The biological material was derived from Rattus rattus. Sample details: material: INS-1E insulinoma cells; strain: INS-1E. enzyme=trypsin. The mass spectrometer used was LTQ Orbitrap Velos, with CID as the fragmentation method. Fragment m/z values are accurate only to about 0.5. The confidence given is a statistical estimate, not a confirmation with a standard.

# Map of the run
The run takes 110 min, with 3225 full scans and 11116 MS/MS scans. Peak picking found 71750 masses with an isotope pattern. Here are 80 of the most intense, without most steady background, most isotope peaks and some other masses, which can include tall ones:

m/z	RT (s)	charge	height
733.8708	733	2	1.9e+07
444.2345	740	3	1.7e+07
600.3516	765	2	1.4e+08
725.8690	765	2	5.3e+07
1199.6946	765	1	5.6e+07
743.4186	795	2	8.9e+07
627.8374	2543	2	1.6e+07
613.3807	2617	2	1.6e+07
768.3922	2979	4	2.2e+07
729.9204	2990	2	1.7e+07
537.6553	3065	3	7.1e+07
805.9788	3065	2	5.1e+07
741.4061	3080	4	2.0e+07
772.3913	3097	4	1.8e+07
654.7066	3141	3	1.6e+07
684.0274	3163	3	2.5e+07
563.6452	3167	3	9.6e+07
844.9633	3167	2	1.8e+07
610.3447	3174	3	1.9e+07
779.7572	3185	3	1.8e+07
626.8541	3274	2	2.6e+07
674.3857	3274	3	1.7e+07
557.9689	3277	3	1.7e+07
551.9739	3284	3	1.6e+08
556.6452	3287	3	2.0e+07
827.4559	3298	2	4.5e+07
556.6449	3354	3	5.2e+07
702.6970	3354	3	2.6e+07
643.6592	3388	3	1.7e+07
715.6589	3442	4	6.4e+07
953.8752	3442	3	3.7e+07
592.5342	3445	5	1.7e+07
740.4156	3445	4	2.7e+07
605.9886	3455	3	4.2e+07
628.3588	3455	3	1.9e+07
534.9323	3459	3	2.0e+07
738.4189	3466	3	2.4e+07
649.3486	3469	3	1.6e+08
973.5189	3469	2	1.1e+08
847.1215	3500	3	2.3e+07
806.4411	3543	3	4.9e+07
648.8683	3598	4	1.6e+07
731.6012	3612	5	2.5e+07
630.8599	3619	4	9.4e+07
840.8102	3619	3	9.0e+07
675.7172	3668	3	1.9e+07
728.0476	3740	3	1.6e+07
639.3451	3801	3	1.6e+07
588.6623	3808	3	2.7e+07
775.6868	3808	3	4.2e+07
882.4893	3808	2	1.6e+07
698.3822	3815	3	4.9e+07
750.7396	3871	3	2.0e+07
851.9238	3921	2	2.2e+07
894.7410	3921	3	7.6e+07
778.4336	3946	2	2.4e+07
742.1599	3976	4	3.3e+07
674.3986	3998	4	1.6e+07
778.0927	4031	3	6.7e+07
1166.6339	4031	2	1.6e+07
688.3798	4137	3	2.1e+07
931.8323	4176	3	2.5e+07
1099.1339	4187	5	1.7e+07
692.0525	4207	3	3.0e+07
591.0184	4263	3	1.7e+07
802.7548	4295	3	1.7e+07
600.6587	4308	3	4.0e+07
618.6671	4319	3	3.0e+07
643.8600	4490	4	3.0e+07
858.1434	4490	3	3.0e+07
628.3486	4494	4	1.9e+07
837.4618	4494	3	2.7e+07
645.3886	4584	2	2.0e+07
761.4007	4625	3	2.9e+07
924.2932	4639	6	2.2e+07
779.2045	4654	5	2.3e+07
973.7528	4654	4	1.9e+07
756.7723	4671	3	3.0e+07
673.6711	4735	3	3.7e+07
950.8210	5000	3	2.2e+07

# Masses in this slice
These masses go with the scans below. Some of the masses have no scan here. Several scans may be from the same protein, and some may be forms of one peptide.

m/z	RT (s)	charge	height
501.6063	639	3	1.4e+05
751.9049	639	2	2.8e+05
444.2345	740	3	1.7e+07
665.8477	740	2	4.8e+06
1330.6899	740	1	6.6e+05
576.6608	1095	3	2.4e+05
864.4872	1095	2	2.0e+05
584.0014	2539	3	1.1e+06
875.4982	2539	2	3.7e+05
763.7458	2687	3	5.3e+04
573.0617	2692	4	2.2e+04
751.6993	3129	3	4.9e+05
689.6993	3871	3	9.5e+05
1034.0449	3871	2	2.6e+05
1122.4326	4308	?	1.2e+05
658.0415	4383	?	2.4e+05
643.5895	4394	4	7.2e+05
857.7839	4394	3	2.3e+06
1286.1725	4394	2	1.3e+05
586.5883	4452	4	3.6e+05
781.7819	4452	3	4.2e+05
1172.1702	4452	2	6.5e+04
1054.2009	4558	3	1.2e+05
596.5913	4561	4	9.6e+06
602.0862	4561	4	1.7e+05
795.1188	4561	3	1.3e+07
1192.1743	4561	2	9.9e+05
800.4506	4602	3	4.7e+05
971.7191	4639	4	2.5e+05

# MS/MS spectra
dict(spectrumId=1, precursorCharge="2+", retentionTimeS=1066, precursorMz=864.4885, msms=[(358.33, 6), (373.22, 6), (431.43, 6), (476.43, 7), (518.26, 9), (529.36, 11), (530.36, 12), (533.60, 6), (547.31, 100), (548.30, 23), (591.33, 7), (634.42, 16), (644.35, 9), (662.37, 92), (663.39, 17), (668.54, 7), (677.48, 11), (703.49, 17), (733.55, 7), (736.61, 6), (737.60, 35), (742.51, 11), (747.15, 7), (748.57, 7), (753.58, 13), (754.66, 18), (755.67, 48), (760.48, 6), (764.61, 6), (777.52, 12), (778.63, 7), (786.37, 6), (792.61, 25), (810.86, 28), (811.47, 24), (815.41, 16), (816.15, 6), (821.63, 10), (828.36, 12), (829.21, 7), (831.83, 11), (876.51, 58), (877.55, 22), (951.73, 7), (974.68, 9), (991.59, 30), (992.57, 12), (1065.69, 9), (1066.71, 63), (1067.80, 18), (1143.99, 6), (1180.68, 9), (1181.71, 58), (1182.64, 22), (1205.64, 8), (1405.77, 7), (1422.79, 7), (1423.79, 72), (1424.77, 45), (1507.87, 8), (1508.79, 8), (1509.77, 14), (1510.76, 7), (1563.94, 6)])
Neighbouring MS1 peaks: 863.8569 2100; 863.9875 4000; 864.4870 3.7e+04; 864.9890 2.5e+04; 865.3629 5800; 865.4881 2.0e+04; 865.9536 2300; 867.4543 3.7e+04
Peak annotations: y3-NH3 358.33, y4 476.43, y5-H2O 529.36, y5-NH3 530.36, y5 547.31, y5 iso1 548.30, y6-H2O 644.35, y6 662.37, y6 iso1 663.39, b7(2+) 677.48, b1 737.60, y7-NH3 760.48, y7 777.52, y7 iso1 778.63, y8 876.51, y8 iso1 877.55, b3 951.73, y9 991.59, y9 iso1 992.57, b4 1066.71, b4 iso1 1067.80, b5 1181.71, b5 iso1 1182.64
Sequences that fit:
  [iTRAQ8plex]-K[iTRAQ8plex]DVDDATLSR	99%
Source protein: Peripherin (Prph, P21807, Rattus norvegicus)

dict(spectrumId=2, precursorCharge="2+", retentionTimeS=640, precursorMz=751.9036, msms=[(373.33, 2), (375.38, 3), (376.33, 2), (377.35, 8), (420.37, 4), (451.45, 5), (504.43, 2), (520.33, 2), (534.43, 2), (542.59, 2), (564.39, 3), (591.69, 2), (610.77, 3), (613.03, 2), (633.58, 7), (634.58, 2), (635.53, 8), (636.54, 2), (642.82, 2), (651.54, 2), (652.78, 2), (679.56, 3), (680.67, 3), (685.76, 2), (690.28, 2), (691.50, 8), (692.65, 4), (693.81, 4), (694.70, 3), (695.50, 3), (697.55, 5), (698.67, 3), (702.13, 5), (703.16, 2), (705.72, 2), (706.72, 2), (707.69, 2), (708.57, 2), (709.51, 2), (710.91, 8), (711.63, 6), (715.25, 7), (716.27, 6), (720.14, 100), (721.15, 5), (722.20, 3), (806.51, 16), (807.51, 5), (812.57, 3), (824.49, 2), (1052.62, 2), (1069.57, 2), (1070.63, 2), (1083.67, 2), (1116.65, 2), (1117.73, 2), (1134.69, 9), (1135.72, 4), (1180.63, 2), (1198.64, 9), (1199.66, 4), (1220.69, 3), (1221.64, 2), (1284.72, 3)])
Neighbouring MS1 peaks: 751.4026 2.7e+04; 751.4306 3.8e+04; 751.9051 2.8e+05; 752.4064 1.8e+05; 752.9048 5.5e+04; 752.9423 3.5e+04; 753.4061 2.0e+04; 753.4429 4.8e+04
Peak annotations: b1 420.37, y1 451.45, y3-H2O 679.56, b3 691.50, b3 iso1 692.65, y3 697.55, y3 iso1 698.67, b4 806.51, b4 iso1 807.51, y4 812.57, b6 1052.62
Sequences that fit:
  [iTRAQ8plex]-DRDDM[Oxidation]VK[iTRAQ8plex]	90%
Source protein: Plasma membrane calcium-transporting ATPase 3 (Atp2b3, Q64568, Rattus norvegicus)

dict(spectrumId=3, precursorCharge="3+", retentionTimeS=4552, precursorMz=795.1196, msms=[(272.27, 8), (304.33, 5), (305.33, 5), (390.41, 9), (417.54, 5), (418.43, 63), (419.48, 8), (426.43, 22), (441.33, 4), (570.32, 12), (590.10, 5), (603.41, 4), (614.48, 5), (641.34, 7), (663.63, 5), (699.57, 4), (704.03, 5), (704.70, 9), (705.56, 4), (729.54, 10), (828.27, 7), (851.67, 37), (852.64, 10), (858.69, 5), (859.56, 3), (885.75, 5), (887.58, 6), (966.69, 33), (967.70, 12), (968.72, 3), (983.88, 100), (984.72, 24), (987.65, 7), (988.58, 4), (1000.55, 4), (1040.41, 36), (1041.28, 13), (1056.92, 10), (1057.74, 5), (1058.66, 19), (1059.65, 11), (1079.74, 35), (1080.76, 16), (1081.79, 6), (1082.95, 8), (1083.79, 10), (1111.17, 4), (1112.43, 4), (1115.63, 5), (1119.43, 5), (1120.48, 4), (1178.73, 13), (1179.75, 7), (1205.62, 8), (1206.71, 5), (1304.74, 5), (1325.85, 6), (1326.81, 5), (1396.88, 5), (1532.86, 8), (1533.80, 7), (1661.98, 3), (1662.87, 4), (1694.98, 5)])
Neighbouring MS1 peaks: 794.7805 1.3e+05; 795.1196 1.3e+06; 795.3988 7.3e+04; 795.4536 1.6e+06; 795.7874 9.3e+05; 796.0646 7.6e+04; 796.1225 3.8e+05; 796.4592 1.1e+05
Peak annotations: y2 272.27, a1 390.41, b1 418.43, b1 iso1 419.48, y4(2+) 426.43, y7(2+) 590.10, b8(2+) 603.41, b3 614.48, y8(2+) 663.63, y3 704.70, y3 iso1 705.56, b4 729.54, y11(2+) 828.27, y4 851.67, y4 iso1 852.64, b5 858.69, y12(2+) 885.75, y5 966.69, y5 iso1 967.70, y14(2+) 983.88, b6 987.65, b6 iso1 988.58, b13(2+) 1056.92, b7 1058.66, b7 iso1 1059.65, y6 1079.74, y6 iso1 1080.76, y7 1178.73, y7 iso1 1179.75, b8 1205.62, b8 iso1 1206.71, b9 1304.74, y8 1325.85, y8 iso1 1326.81, y9 1396.88, b11 1532.86, b11 iso1 1533.80, b12-H2O 1661.98, b12-H2O iso1 1662.87
Sequences that fit:
  [iTRAQ8plex]-LPVDEEAFVIDFK[iTRAQ8plex]PR	99%
Source protein: Peptidylglycine alpha-amidating monooxygenase (Pam, P14925, Rattus norvegicus)

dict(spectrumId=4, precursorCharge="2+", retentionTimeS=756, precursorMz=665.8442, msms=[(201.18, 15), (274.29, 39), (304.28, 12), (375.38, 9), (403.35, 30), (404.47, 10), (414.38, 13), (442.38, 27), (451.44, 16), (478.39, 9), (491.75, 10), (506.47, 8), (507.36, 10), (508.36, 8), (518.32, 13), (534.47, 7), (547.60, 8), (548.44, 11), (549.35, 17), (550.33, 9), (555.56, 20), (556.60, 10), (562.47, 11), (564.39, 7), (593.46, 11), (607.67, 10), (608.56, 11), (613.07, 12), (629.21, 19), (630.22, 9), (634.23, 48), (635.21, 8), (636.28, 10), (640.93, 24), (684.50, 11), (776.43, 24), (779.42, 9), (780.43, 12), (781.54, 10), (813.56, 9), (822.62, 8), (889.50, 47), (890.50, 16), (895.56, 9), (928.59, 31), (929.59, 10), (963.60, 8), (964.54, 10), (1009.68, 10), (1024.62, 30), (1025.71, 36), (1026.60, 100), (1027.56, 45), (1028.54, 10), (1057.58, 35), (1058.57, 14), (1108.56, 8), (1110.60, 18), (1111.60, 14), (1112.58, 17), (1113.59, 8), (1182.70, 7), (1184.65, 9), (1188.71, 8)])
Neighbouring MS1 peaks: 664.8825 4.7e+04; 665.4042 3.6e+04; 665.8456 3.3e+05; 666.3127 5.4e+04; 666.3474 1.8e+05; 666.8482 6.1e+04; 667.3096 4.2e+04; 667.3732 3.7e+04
Peak annotations: y2 274.29, y3 403.35, y3 iso1 404.47, a1 414.38, b1 442.38, y4 518.32, b2 555.56, b3 684.50, y6 776.43, b4 813.56, y7 889.50, y7 iso1 890.50, b5 928.59, b5 iso1 929.59, b6 1057.58, b6 iso1 1058.57
Sequences that fit:
  [iTRAQ8plex]-HIEEDEVR	99%
Source protein: Syntaxin-3 (Stx3, Q08849, Rattus norvegicus)

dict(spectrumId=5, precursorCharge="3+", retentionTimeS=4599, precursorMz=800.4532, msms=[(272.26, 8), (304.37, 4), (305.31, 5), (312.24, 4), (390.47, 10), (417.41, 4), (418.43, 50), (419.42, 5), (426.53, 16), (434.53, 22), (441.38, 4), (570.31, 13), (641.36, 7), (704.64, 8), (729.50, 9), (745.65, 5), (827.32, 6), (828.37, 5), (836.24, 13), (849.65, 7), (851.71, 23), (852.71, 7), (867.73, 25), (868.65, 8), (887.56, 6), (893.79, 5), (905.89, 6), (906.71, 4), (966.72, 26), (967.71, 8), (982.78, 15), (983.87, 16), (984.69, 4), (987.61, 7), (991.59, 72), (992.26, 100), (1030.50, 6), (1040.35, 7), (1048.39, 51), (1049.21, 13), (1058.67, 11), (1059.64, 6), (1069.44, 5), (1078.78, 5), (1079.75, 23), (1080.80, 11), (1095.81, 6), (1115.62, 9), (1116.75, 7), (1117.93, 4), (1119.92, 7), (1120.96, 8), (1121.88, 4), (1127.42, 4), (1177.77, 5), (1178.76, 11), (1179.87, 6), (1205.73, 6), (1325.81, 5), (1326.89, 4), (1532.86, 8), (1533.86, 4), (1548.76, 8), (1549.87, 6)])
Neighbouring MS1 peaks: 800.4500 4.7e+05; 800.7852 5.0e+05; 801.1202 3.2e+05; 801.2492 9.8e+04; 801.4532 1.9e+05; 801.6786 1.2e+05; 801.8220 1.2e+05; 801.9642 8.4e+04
Peak annotations: none made
Sequences that fit: unassigned

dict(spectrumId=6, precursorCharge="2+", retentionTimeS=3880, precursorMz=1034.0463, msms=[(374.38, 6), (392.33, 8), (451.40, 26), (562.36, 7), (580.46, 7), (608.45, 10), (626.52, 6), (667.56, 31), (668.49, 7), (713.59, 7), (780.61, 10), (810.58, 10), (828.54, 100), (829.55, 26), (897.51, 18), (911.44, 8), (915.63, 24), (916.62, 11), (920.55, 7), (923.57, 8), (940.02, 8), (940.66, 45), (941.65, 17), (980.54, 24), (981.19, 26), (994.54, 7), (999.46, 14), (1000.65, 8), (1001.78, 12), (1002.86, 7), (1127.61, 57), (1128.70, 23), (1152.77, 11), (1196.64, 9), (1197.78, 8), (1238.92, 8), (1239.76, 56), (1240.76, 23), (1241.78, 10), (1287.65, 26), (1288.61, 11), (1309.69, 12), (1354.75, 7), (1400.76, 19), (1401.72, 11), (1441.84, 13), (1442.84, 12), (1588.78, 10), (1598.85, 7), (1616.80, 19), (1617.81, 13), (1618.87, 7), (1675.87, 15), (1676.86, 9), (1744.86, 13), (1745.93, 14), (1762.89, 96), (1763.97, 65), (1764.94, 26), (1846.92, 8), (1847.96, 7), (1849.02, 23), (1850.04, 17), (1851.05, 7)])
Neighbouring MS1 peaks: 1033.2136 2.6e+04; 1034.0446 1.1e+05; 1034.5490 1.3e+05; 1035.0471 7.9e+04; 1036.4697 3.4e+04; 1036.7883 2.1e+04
Peak annotations: b1 392.33, y1 451.40, y2-H2O 562.36, y2 580.46, b3-H2O 608.45, b3 626.52, y3 667.56, y3 iso1 668.49, b4 713.59, y4 780.61, b5-H2O 810.58, b5 828.54, b5 iso1 829.55, b6-H2O 897.51, b6 915.63, b6 iso1 916.62, y5-NH3 923.57, y5 940.66, y5 iso1 941.65, b8 1127.61, b8 iso1 1128.70, y7 1152.77, y8 1239.76, y8 iso1 1240.76, b9 1287.65, b9 iso1 1288.61, y9 1354.75, b10 1400.76, b10 iso1 1401.72, y10 1441.84, y10 iso1 1442.84, y11 or a12 1588.78, b12-H2O 1598.85, b12 1616.80, b12 iso1 1617.81, y12 1675.87, y12 iso1 1676.86
Sequences that fit:
  [iTRAQ8plex]-SSFSDSLVC[Carbamidomethyl]ISEK[iTRAQ8plex]	99%
Source protein: Crystallin beta-gamma domain containing 3 (Crybg3, M0RDY6, Rattus norvegicus)

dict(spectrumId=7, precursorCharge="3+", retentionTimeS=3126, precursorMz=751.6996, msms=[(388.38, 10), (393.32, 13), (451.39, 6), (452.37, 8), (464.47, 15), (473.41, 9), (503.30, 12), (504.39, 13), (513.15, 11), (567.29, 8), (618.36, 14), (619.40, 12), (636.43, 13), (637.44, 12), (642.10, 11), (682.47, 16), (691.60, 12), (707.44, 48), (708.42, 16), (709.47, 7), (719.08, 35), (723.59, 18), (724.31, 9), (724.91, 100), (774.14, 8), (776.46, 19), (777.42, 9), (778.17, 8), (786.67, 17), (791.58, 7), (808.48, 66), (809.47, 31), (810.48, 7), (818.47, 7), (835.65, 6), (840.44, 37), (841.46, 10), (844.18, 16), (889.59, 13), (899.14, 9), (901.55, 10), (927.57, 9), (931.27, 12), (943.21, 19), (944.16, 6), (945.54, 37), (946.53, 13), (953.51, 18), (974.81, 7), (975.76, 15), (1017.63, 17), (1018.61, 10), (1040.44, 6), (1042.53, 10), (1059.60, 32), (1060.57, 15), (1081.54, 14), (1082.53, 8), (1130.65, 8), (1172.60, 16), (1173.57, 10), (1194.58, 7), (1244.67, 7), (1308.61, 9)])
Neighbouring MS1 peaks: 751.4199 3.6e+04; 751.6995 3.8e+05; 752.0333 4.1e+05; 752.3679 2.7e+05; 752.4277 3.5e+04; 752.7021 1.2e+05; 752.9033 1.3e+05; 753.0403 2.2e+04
Peak annotations: y3 393.32, b1 452.37, y8-H2O(2+) 464.47, y8(2+) 473.41, b2 567.29, y5-H2O 618.36, y5 636.43, b3 682.47, y6 707.44, y6 iso1 708.42, b10(2+) 723.59, b11(2+) 774.14, y14(2+) 786.67, y7-NH3 791.58, y7 808.48, b5 840.44, b5 iso1 841.46, y15(2+) 844.18, y16(2+) 901.55, b14(2+) 931.27, y8 945.54, y8 iso1 946.53, b6 953.51, y9-NH3 1042.53, y9 1059.60, y9 iso1 1060.57, b7 1081.54, b7 iso1 1082.53, y10 1172.60, y10 iso1 1173.57, b8 1194.58, b9 1308.61
Sequences that fit:
  [iTRAQ8plex]-M[Oxidation]DDSALQLNHTANEFAR	99%
Source protein: Sorting nexin (Snx18, D3ZZ38, Rattus norvegicus)

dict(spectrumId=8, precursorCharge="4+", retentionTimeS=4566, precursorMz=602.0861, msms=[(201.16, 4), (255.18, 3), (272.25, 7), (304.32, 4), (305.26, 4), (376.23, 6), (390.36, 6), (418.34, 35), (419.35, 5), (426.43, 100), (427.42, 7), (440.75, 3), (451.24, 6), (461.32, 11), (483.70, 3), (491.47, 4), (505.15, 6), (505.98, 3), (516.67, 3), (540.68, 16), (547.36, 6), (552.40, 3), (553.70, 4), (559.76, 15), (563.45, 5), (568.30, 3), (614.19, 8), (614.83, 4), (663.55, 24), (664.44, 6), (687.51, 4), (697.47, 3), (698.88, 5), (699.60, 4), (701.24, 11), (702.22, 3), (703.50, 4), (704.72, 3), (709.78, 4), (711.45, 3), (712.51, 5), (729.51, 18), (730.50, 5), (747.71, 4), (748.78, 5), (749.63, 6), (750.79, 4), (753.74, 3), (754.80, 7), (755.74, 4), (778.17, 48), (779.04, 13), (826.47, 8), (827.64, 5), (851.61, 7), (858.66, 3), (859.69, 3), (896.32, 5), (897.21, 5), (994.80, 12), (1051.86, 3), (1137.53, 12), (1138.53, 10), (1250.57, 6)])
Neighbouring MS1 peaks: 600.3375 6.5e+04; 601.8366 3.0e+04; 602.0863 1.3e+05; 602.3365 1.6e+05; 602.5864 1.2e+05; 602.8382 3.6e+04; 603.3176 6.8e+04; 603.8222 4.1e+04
Peak annotations: none made
Sequences that fit: no reliable match

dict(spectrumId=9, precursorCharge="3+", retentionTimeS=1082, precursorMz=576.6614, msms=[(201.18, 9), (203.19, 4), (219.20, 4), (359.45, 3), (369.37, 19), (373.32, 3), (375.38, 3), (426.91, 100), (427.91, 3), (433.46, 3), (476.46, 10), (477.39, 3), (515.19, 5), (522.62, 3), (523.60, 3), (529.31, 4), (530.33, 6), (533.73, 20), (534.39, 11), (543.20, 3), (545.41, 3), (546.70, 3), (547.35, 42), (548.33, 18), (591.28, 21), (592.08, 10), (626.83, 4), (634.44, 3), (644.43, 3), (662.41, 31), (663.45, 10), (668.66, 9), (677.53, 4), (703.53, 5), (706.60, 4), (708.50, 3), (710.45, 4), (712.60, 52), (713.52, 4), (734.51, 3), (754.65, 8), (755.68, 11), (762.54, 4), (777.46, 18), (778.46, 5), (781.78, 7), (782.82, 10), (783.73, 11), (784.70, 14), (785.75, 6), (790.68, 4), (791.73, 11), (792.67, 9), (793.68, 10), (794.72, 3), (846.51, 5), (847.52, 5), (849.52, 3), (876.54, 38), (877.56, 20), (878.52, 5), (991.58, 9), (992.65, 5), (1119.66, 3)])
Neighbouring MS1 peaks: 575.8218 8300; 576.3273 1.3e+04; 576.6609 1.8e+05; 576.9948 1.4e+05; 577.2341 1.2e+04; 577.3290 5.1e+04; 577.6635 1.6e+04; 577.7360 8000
The same neutral mass as scan 1, in a different charge state and at about the same time. Recurring here: that scan's b7(2+), y5, y6, y7, y8 and y9.
Peak annotations: b1(2+) 369.37, y3 375.38, b2(2+) 426.91, y4 or b3(2+) 476.46, y5-NH3 530.33, y5 547.35, y5 iso1 548.33, b5(2+) 591.28, b6(2+) 626.83, y6-H2O 644.43, y6 662.41, y6 iso1 663.45, b7-H2O(2+) 668.66, b7(2+) 677.53, y7 777.46, y7 iso1 778.46, y8 876.54, y8 iso1 877.56, y9 991.58, y9 iso1 992.65
Sequences that fit:
  [iTRAQ8plex]-K[iTRAQ8plex]DVDDATLSR	99%
Source protein: Peripherin (Prph, P21807, Rattus norvegicus)

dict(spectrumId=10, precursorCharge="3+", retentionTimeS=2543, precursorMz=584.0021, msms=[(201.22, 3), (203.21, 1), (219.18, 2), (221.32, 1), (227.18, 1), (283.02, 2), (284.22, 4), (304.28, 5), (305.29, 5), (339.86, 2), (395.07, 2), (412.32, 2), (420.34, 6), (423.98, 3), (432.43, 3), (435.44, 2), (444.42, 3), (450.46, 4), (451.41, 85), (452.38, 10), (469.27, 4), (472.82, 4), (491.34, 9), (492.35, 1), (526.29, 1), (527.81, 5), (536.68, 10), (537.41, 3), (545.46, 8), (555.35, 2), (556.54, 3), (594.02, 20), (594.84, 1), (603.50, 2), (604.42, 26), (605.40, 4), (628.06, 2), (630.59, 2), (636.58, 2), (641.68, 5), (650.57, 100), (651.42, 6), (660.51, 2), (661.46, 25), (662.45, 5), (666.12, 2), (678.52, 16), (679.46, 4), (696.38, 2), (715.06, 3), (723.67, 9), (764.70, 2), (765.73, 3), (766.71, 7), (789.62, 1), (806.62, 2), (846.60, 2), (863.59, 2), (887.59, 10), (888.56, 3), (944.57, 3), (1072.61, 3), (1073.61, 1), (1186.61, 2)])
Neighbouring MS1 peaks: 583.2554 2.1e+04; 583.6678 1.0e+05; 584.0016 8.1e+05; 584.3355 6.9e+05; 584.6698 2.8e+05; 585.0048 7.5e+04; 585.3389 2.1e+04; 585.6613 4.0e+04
Peak annotations: b1 420.34, y5(2+) 432.43, b6(2+) 444.42, y1 451.41, y1 iso1 452.38, b7(2+) 472.82, b2 491.34, b2 iso1 492.35, b8-H2O(2+) 527.81, b8(2+) or y7-H2O(2+) 536.68, y7(2+) 545.46, b9(2+) 594.02, b3 604.42, b3 iso1 605.40, y9(2+) 630.59, b10(2+) 650.57, y3-H2O 660.51, b4 661.46, b4 iso1 662.45, y3 678.52, y3 iso1 679.46, y4 806.62, y5-NH3 846.60, y5 863.59, b6 887.59, b6 iso1 888.56, b7 944.57, b8 1072.61, b8 iso1 1073.61, b9 1186.61
Sequences that fit:
  [iTRAQ8plex]-DALGPEGQNIK[iTRAQ8plex]	99%
Source protein: Pyruvate kinase PKLR (Pklr, P12928, Rattus norvegicus)

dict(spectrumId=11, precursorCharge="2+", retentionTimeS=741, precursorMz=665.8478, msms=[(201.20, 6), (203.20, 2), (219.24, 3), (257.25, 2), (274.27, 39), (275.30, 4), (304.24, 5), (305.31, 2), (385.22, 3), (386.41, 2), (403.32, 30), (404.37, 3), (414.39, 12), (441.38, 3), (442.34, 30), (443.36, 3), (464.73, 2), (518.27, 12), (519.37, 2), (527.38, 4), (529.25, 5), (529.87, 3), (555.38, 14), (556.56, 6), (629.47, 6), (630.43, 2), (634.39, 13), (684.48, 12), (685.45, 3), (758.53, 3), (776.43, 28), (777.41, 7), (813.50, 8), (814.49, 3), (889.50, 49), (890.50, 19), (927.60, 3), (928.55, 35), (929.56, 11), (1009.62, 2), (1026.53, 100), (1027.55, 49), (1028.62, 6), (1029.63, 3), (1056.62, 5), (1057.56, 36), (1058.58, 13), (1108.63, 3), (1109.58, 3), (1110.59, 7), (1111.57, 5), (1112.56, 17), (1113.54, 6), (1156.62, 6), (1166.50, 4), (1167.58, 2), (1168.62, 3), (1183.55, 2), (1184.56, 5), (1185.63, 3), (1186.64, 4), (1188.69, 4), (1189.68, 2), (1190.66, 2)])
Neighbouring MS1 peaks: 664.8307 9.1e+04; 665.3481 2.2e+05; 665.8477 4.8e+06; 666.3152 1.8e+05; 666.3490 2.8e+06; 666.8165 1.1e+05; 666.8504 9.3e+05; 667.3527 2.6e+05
Same precursor as scan 4 and at about the same time. Shared peaks include that scan's b4, b5, b6, y2, y3, y4, y6 and y7.
Peak annotations: y2-NH3 257.25, y2 274.27, y3-H2O 385.22, y3 403.32, y3 iso1 404.37, a1 414.39, b1 442.34, b1 iso1 443.36, y4 518.27, y4 iso1 519.37, a2 527.38, b2 555.38, b2 iso1 556.56, b3 684.48, b3 iso1 685.45, y6 776.43, y6 iso1 777.41, b4 813.50, b4 iso1 814.49, y7 889.50, y7 iso1 890.50, b5 928.55, b5 iso1 929.56, b6 1057.56, b6 iso1 1058.58, b7 1156.62
Sequences that fit:
  [iTRAQ8plex]-HIEEDEVR	99%
Source protein: Syntaxin-3 (Stx3, Q08849, Rattus norvegicus)

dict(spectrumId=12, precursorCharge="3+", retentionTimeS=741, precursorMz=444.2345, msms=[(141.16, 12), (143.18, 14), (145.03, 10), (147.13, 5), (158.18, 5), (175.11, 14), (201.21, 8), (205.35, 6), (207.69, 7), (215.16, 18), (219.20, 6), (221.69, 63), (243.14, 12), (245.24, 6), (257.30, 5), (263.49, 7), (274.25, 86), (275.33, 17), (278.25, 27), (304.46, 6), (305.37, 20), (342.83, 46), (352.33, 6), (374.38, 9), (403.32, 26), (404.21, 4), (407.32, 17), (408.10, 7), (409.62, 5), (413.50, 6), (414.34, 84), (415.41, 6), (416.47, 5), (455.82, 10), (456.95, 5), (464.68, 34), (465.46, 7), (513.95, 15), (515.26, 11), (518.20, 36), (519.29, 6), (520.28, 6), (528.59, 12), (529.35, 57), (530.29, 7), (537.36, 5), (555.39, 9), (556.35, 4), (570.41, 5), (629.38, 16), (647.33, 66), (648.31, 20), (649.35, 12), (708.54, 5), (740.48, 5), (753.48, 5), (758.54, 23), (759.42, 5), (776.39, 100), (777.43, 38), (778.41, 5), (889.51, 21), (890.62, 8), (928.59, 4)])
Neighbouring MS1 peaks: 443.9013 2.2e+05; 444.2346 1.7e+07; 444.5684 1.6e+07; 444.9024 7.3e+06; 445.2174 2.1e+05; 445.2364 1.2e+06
The same neutral mass as scan 11, in a different charge state and at about the same time. Shared peaks include that scan's b2, b5, y2, y3, y4, y6 and y7.
Peak annotations: y1-NH3 158.18, y1 175.11, b1(2+) 221.69, y2-NH3 257.30, y2 274.25, b2(2+) 278.25, b3(2+) 342.83, y3 403.32, y3 iso1 404.21, b4(2+) 407.32, a1 414.34, b5-H2O(2+) 455.82, b5(2+) 464.68, y4 518.20, y4 iso1 519.29, b6(2+) 529.35, b2-H2O 537.36, b2 555.39, y5 647.33, y5 iso1 648.31, y6 776.39, y6 iso1 777.43, y7 889.51, y7 iso1 890.62, b5 928.59
Sequences that fit:
  [iTRAQ8plex]-HIEEDEVR	99%
Source protein: Syntaxin-3 (Stx3, Q08849, Rattus norvegicus)

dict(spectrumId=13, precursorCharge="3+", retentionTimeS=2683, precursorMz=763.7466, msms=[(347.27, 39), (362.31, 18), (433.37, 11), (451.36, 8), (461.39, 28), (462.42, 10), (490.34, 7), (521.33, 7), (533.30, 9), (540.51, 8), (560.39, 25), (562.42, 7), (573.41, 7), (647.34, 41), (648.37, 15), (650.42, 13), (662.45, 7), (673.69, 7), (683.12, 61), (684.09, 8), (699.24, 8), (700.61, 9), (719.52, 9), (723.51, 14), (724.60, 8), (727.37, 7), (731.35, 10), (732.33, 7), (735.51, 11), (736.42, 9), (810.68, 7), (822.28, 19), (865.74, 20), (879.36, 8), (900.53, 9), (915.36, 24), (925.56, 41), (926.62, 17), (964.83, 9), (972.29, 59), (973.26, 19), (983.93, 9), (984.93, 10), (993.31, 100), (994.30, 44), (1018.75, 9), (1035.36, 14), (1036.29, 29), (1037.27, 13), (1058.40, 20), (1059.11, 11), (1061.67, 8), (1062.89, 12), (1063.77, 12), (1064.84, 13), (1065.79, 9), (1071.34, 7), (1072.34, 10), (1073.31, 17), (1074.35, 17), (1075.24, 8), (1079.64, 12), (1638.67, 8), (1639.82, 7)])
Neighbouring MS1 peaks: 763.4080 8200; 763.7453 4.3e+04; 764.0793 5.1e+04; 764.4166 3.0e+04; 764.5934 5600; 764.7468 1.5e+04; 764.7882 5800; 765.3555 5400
Peak annotations: y3 347.27, b1 362.31, a2 433.37, b2 461.39, b2 iso1 462.42, y7(2+) or b8-H2O(2+) 540.51, b3 560.39, y5-NH3 573.41, y6 647.34, y6 iso1 648.37, y10(2+) 683.12, b4 723.51, b4 iso1 724.60, b5 810.68, b10(2+) 822.28, y13(2+) 865.74, y14(2+) 915.36, b6 925.56, b6 iso1 926.62, y15(2+) 964.83, b13(2+) 972.29, b15(2+) 1058.40, y7-H2O 1061.67, y7 1079.64
Sequences that fit:
  [iTRAQ8plex]-GVVYSDTALK[iTRAQ8plex]GQDGDR	99%
Source protein: Death domain-containing membrane protein NRADD (Nradd, Q8K5A9, Rattus norvegicus)

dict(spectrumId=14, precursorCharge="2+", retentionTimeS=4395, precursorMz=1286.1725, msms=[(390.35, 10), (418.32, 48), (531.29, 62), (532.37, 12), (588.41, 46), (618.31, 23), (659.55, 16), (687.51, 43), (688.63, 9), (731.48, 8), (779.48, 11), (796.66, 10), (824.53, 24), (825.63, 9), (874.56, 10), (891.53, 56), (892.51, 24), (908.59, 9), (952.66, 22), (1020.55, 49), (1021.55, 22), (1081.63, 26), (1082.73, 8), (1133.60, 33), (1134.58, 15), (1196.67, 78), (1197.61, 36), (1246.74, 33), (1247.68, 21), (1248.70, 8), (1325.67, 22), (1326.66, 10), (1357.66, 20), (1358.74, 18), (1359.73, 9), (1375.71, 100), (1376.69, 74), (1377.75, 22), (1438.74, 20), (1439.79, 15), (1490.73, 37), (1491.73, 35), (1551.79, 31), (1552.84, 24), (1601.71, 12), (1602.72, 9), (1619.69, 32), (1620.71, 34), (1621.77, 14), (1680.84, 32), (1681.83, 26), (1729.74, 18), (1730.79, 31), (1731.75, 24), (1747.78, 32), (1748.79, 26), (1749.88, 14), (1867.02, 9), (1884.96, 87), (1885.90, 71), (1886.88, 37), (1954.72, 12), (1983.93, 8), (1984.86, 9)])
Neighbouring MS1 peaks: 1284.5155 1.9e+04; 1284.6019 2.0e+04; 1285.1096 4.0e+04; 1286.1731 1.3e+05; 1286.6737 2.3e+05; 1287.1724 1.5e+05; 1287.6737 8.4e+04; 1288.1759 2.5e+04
Peak annotations: a1 390.35, b1 418.32, y5 531.29, y5 iso1 532.37, b3 588.41, y6 618.31, a4 659.55, b4 687.51, b4 iso1 688.63, y7 731.48, b5 824.53, b5 iso1 825.63, y15(2+) 874.56, y8 891.53, y8 iso1 892.51, b6 952.66, y9 1020.55, y9 iso1 1021.55, b7 1081.63, b7 iso1 1082.73, y10 1133.60, y10 iso1 1134.58, b8 1196.67, b8 iso1 1197.61, y11 1246.74, y11 iso1 1247.68, b9 1325.67, b9 iso1 1326.66, y12-H2O 1357.66, y12-H2O iso1 1358.74, y12 1375.71, y12 iso1 1376.69, b10 1438.74, b10 iso1 1439.79, y13 1490.73, y13 iso1 1491.73, b11 1551.79, b11 iso1 1552.84, y14-H2O 1601.71, y14 1619.69, y14 iso1 1620.71, b12 1680.84, b12 iso1 1681.83, y15-H2O 1729.74, y15-NH3 1730.79, y15-NH3 iso1 1731.75, y15 1747.78, y15 iso1 1748.79, y16 1884.96, y16 iso1 1885.90, y17 1983.93, y17 iso1 1984.86
Sequences that fit:
  [iTRAQ8plex]-IIGVHQEDELLEC[Carbamidomethyl]LSPATSR	99%
Source protein: Ubiquitin carboxyl-terminal hydrolase 7 (Usp7, Q4VSI4, Rattus norvegicus)

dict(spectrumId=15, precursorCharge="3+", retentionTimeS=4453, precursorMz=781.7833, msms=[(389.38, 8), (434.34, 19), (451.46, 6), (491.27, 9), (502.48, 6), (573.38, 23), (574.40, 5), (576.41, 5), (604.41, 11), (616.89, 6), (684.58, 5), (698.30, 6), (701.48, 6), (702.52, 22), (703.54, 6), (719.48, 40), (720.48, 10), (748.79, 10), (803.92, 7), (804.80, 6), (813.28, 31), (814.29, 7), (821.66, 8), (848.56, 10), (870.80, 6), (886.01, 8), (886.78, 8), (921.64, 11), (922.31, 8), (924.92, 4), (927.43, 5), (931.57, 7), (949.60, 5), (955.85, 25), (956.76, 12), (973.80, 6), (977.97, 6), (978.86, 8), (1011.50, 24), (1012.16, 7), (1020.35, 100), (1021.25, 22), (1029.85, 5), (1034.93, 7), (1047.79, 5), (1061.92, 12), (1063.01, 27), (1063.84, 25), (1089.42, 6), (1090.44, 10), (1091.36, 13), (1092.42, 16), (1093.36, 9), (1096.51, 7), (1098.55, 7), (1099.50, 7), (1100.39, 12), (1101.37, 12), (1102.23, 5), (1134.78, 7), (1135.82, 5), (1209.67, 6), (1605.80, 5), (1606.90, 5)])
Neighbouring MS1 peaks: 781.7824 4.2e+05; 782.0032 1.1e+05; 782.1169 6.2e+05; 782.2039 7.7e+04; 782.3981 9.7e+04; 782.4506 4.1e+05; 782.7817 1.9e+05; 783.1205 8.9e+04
Peak annotations: y3 389.38, b1 434.34, b2 491.27, y4 502.48, y5 573.38, y5 iso1 574.40, a3 576.41, b3 604.41, y6-H2O 684.58, y9(2+) 698.30, b4-H2O 701.48, y6 702.52, y6 iso1 703.54, b4 719.48, b4 iso1 720.48, y10(2+) 748.79, y11(2+) 813.28, b9(2+) 821.66, b5 848.56, y12(2+) 870.80, b10(2+) 886.01, b11(2+) 921.64, b6-H2O 931.57, b6 949.60, y14(2+) 955.85, b13(2+) 1034.93, b7 1096.51, y7 1134.78, y7 iso1 1135.82, b8 1209.67
Sequences that fit:
  [iTRAQ8plex]-EGIDETFIK[iTRAQ8plex]EAILTR	99%
Source protein: HEAT repeat-containing protein 1 (Heatr1, M0R3U0, Rattus norvegicus)

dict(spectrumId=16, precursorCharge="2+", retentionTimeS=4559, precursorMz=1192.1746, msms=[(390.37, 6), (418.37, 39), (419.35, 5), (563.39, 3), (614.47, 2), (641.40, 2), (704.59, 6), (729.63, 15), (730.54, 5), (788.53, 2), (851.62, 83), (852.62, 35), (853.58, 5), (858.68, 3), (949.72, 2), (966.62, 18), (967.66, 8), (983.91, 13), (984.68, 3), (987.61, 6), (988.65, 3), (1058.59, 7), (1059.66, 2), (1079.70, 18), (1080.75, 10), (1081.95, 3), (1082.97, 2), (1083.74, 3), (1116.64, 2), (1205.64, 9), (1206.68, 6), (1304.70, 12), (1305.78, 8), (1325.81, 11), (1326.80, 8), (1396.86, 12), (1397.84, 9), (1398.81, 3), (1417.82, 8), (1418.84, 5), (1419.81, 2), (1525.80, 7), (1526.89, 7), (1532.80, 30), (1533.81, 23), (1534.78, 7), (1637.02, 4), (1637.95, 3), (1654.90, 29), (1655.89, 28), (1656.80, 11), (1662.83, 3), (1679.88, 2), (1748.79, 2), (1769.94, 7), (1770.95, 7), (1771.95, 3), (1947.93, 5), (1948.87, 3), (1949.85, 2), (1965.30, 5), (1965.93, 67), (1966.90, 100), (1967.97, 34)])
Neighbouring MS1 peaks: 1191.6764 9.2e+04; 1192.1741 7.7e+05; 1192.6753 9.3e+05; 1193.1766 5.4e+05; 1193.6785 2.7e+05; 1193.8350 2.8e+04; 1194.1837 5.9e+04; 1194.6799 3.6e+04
Same neutral mass as scan 3, in a different charge state and at about the same time. Shared peaks include scan 3's b11, y3, y4, y5, y6, y8, y9 and y14(2+).
Peak annotations: a1 390.37, b1 418.37, b1 iso1 419.35, b3 614.47, y3 704.59, b4 729.63, b4 iso1 730.54, y4 851.62, y4 iso1 852.62, b5 858.68, y5-NH3 949.72, y5 966.62, y5 iso1 967.66, y14(2+) 983.91, b6 987.61, b6 iso1 988.65, b7 1058.59, b7 iso1 1059.66, y6 1079.70, y6 iso1 1080.75, b8 1205.64, b8 iso1 1206.68, b9 1304.70, b9 iso1 1305.78, y8 1325.81, y8 iso1 1326.80, y9 1396.86, y9 iso1 1397.84, b10 1417.82, b10 iso1 1418.84, y10 1525.80, y10 iso1 1526.89, b11 1532.80, b11 iso1 1533.81, y11-H2O 1637.02, y11 1654.90, y11 iso1 1655.89, b12 1679.88, y12 1769.94, y12 iso1 1770.95, y14 1965.93, y14 iso1 1966.90
Sequences that fit:
  [iTRAQ8plex]-LPVDEEAFVIDFK[iTRAQ8plex]PR	99%
Source protein: Peptidylglycine alpha-amidating monooxygenase (Pam, P14925, Rattus norvegicus)

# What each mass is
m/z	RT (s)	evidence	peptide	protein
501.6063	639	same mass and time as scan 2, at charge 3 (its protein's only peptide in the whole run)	[iTRAQ8plex]-DRDDM[Oxidation]VK[iTRAQ8plex]	Atp2b3 (rests on one peptide)
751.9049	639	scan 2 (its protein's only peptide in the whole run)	[iTRAQ8plex]-DRDDM[Oxidation]VK[iTRAQ8plex]	Atp2b3 (rests on one peptide)
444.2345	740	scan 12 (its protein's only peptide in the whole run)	[iTRAQ8plex]-HIEEDEVR	Stx3 (rests on one peptide)
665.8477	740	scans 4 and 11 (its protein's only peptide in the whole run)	[iTRAQ8plex]-HIEEDEVR	Stx3 (rests on one peptide)
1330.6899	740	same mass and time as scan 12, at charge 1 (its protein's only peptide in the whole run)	[iTRAQ8plex]-HIEEDEVR	Stx3 (rests on one peptide)
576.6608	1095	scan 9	[iTRAQ8plex]-K[iTRAQ8plex]DVDDATLSR	Prph
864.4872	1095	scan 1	[iTRAQ8plex]-K[iTRAQ8plex]DVDDATLSR	Prph
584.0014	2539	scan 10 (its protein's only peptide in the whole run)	[iTRAQ8plex]-DALGPEGQNIK[iTRAQ8plex]	Pklr (rests on one peptide)
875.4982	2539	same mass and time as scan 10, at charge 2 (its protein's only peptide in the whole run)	[iTRAQ8plex]-DALGPEGQNIK[iTRAQ8plex]	Pklr (rests on one peptide)
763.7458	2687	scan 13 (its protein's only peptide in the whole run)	[iTRAQ8plex]-GVVYSDTALK[iTRAQ8plex]GQDGDR	Nradd (rests on one peptide)
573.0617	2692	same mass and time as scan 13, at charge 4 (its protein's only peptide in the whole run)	[iTRAQ8plex]-GVVYSDTALK[iTRAQ8plex]GQDGDR	Nradd (rests on one peptide)
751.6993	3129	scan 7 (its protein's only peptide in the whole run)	[iTRAQ8plex]-M[Oxidation]DDSALQLNHTANEFAR	Snx18 (rests on one peptide)
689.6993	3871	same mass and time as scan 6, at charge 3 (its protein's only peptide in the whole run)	[iTRAQ8plex]-SSFSDSLVC[Carbamidomethyl]ISEK[iTRAQ8plex]	Crybg3 (rests on one peptide)
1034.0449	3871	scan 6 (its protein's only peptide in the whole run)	[iTRAQ8plex]-SSFSDSLVC[Carbamidomethyl]ISEK[iTRAQ8plex]	Crybg3 (rests on one peptide)
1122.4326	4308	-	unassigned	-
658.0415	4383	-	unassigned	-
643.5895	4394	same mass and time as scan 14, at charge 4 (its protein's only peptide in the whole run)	[iTRAQ8plex]-IIGVHQEDELLEC[Carbamidomethyl]LSPATSR	Usp7 (rests on one peptide)
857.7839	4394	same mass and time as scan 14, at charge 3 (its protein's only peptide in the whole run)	[iTRAQ8plex]-IIGVHQEDELLEC[Carbamidomethyl]LSPATSR	Usp7 (rests on one peptide)
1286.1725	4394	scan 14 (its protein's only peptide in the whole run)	[iTRAQ8plex]-IIGVHQEDELLEC[Carbamidomethyl]LSPATSR	Usp7 (rests on one peptide)
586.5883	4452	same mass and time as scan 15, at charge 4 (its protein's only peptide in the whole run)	[iTRAQ8plex]-EGIDETFIK[iTRAQ8plex]EAILTR	Heatr1 (rests on one peptide)
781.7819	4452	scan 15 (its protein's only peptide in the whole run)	[iTRAQ8plex]-EGIDETFIK[iTRAQ8plex]EAILTR	Heatr1 (rests on one peptide)
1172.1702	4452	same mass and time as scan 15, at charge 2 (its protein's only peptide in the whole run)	[iTRAQ8plex]-EGIDETFIK[iTRAQ8plex]EAILTR	Heatr1 (rests on one peptide)
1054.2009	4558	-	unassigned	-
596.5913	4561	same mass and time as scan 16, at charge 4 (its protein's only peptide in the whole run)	[iTRAQ8plex]-LPVDEEAFVIDFK[iTRAQ8plex]PR	Pam (rests on one peptide)
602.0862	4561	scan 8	unassigned	-
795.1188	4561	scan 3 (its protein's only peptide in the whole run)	[iTRAQ8plex]-LPVDEEAFVIDFK[iTRAQ8plex]PR	Pam (rests on one peptide)
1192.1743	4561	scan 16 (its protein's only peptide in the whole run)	[iTRAQ8plex]-LPVDEEAFVIDFK[iTRAQ8plex]PR	Pam (rests on one peptide)
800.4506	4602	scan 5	unassigned	-
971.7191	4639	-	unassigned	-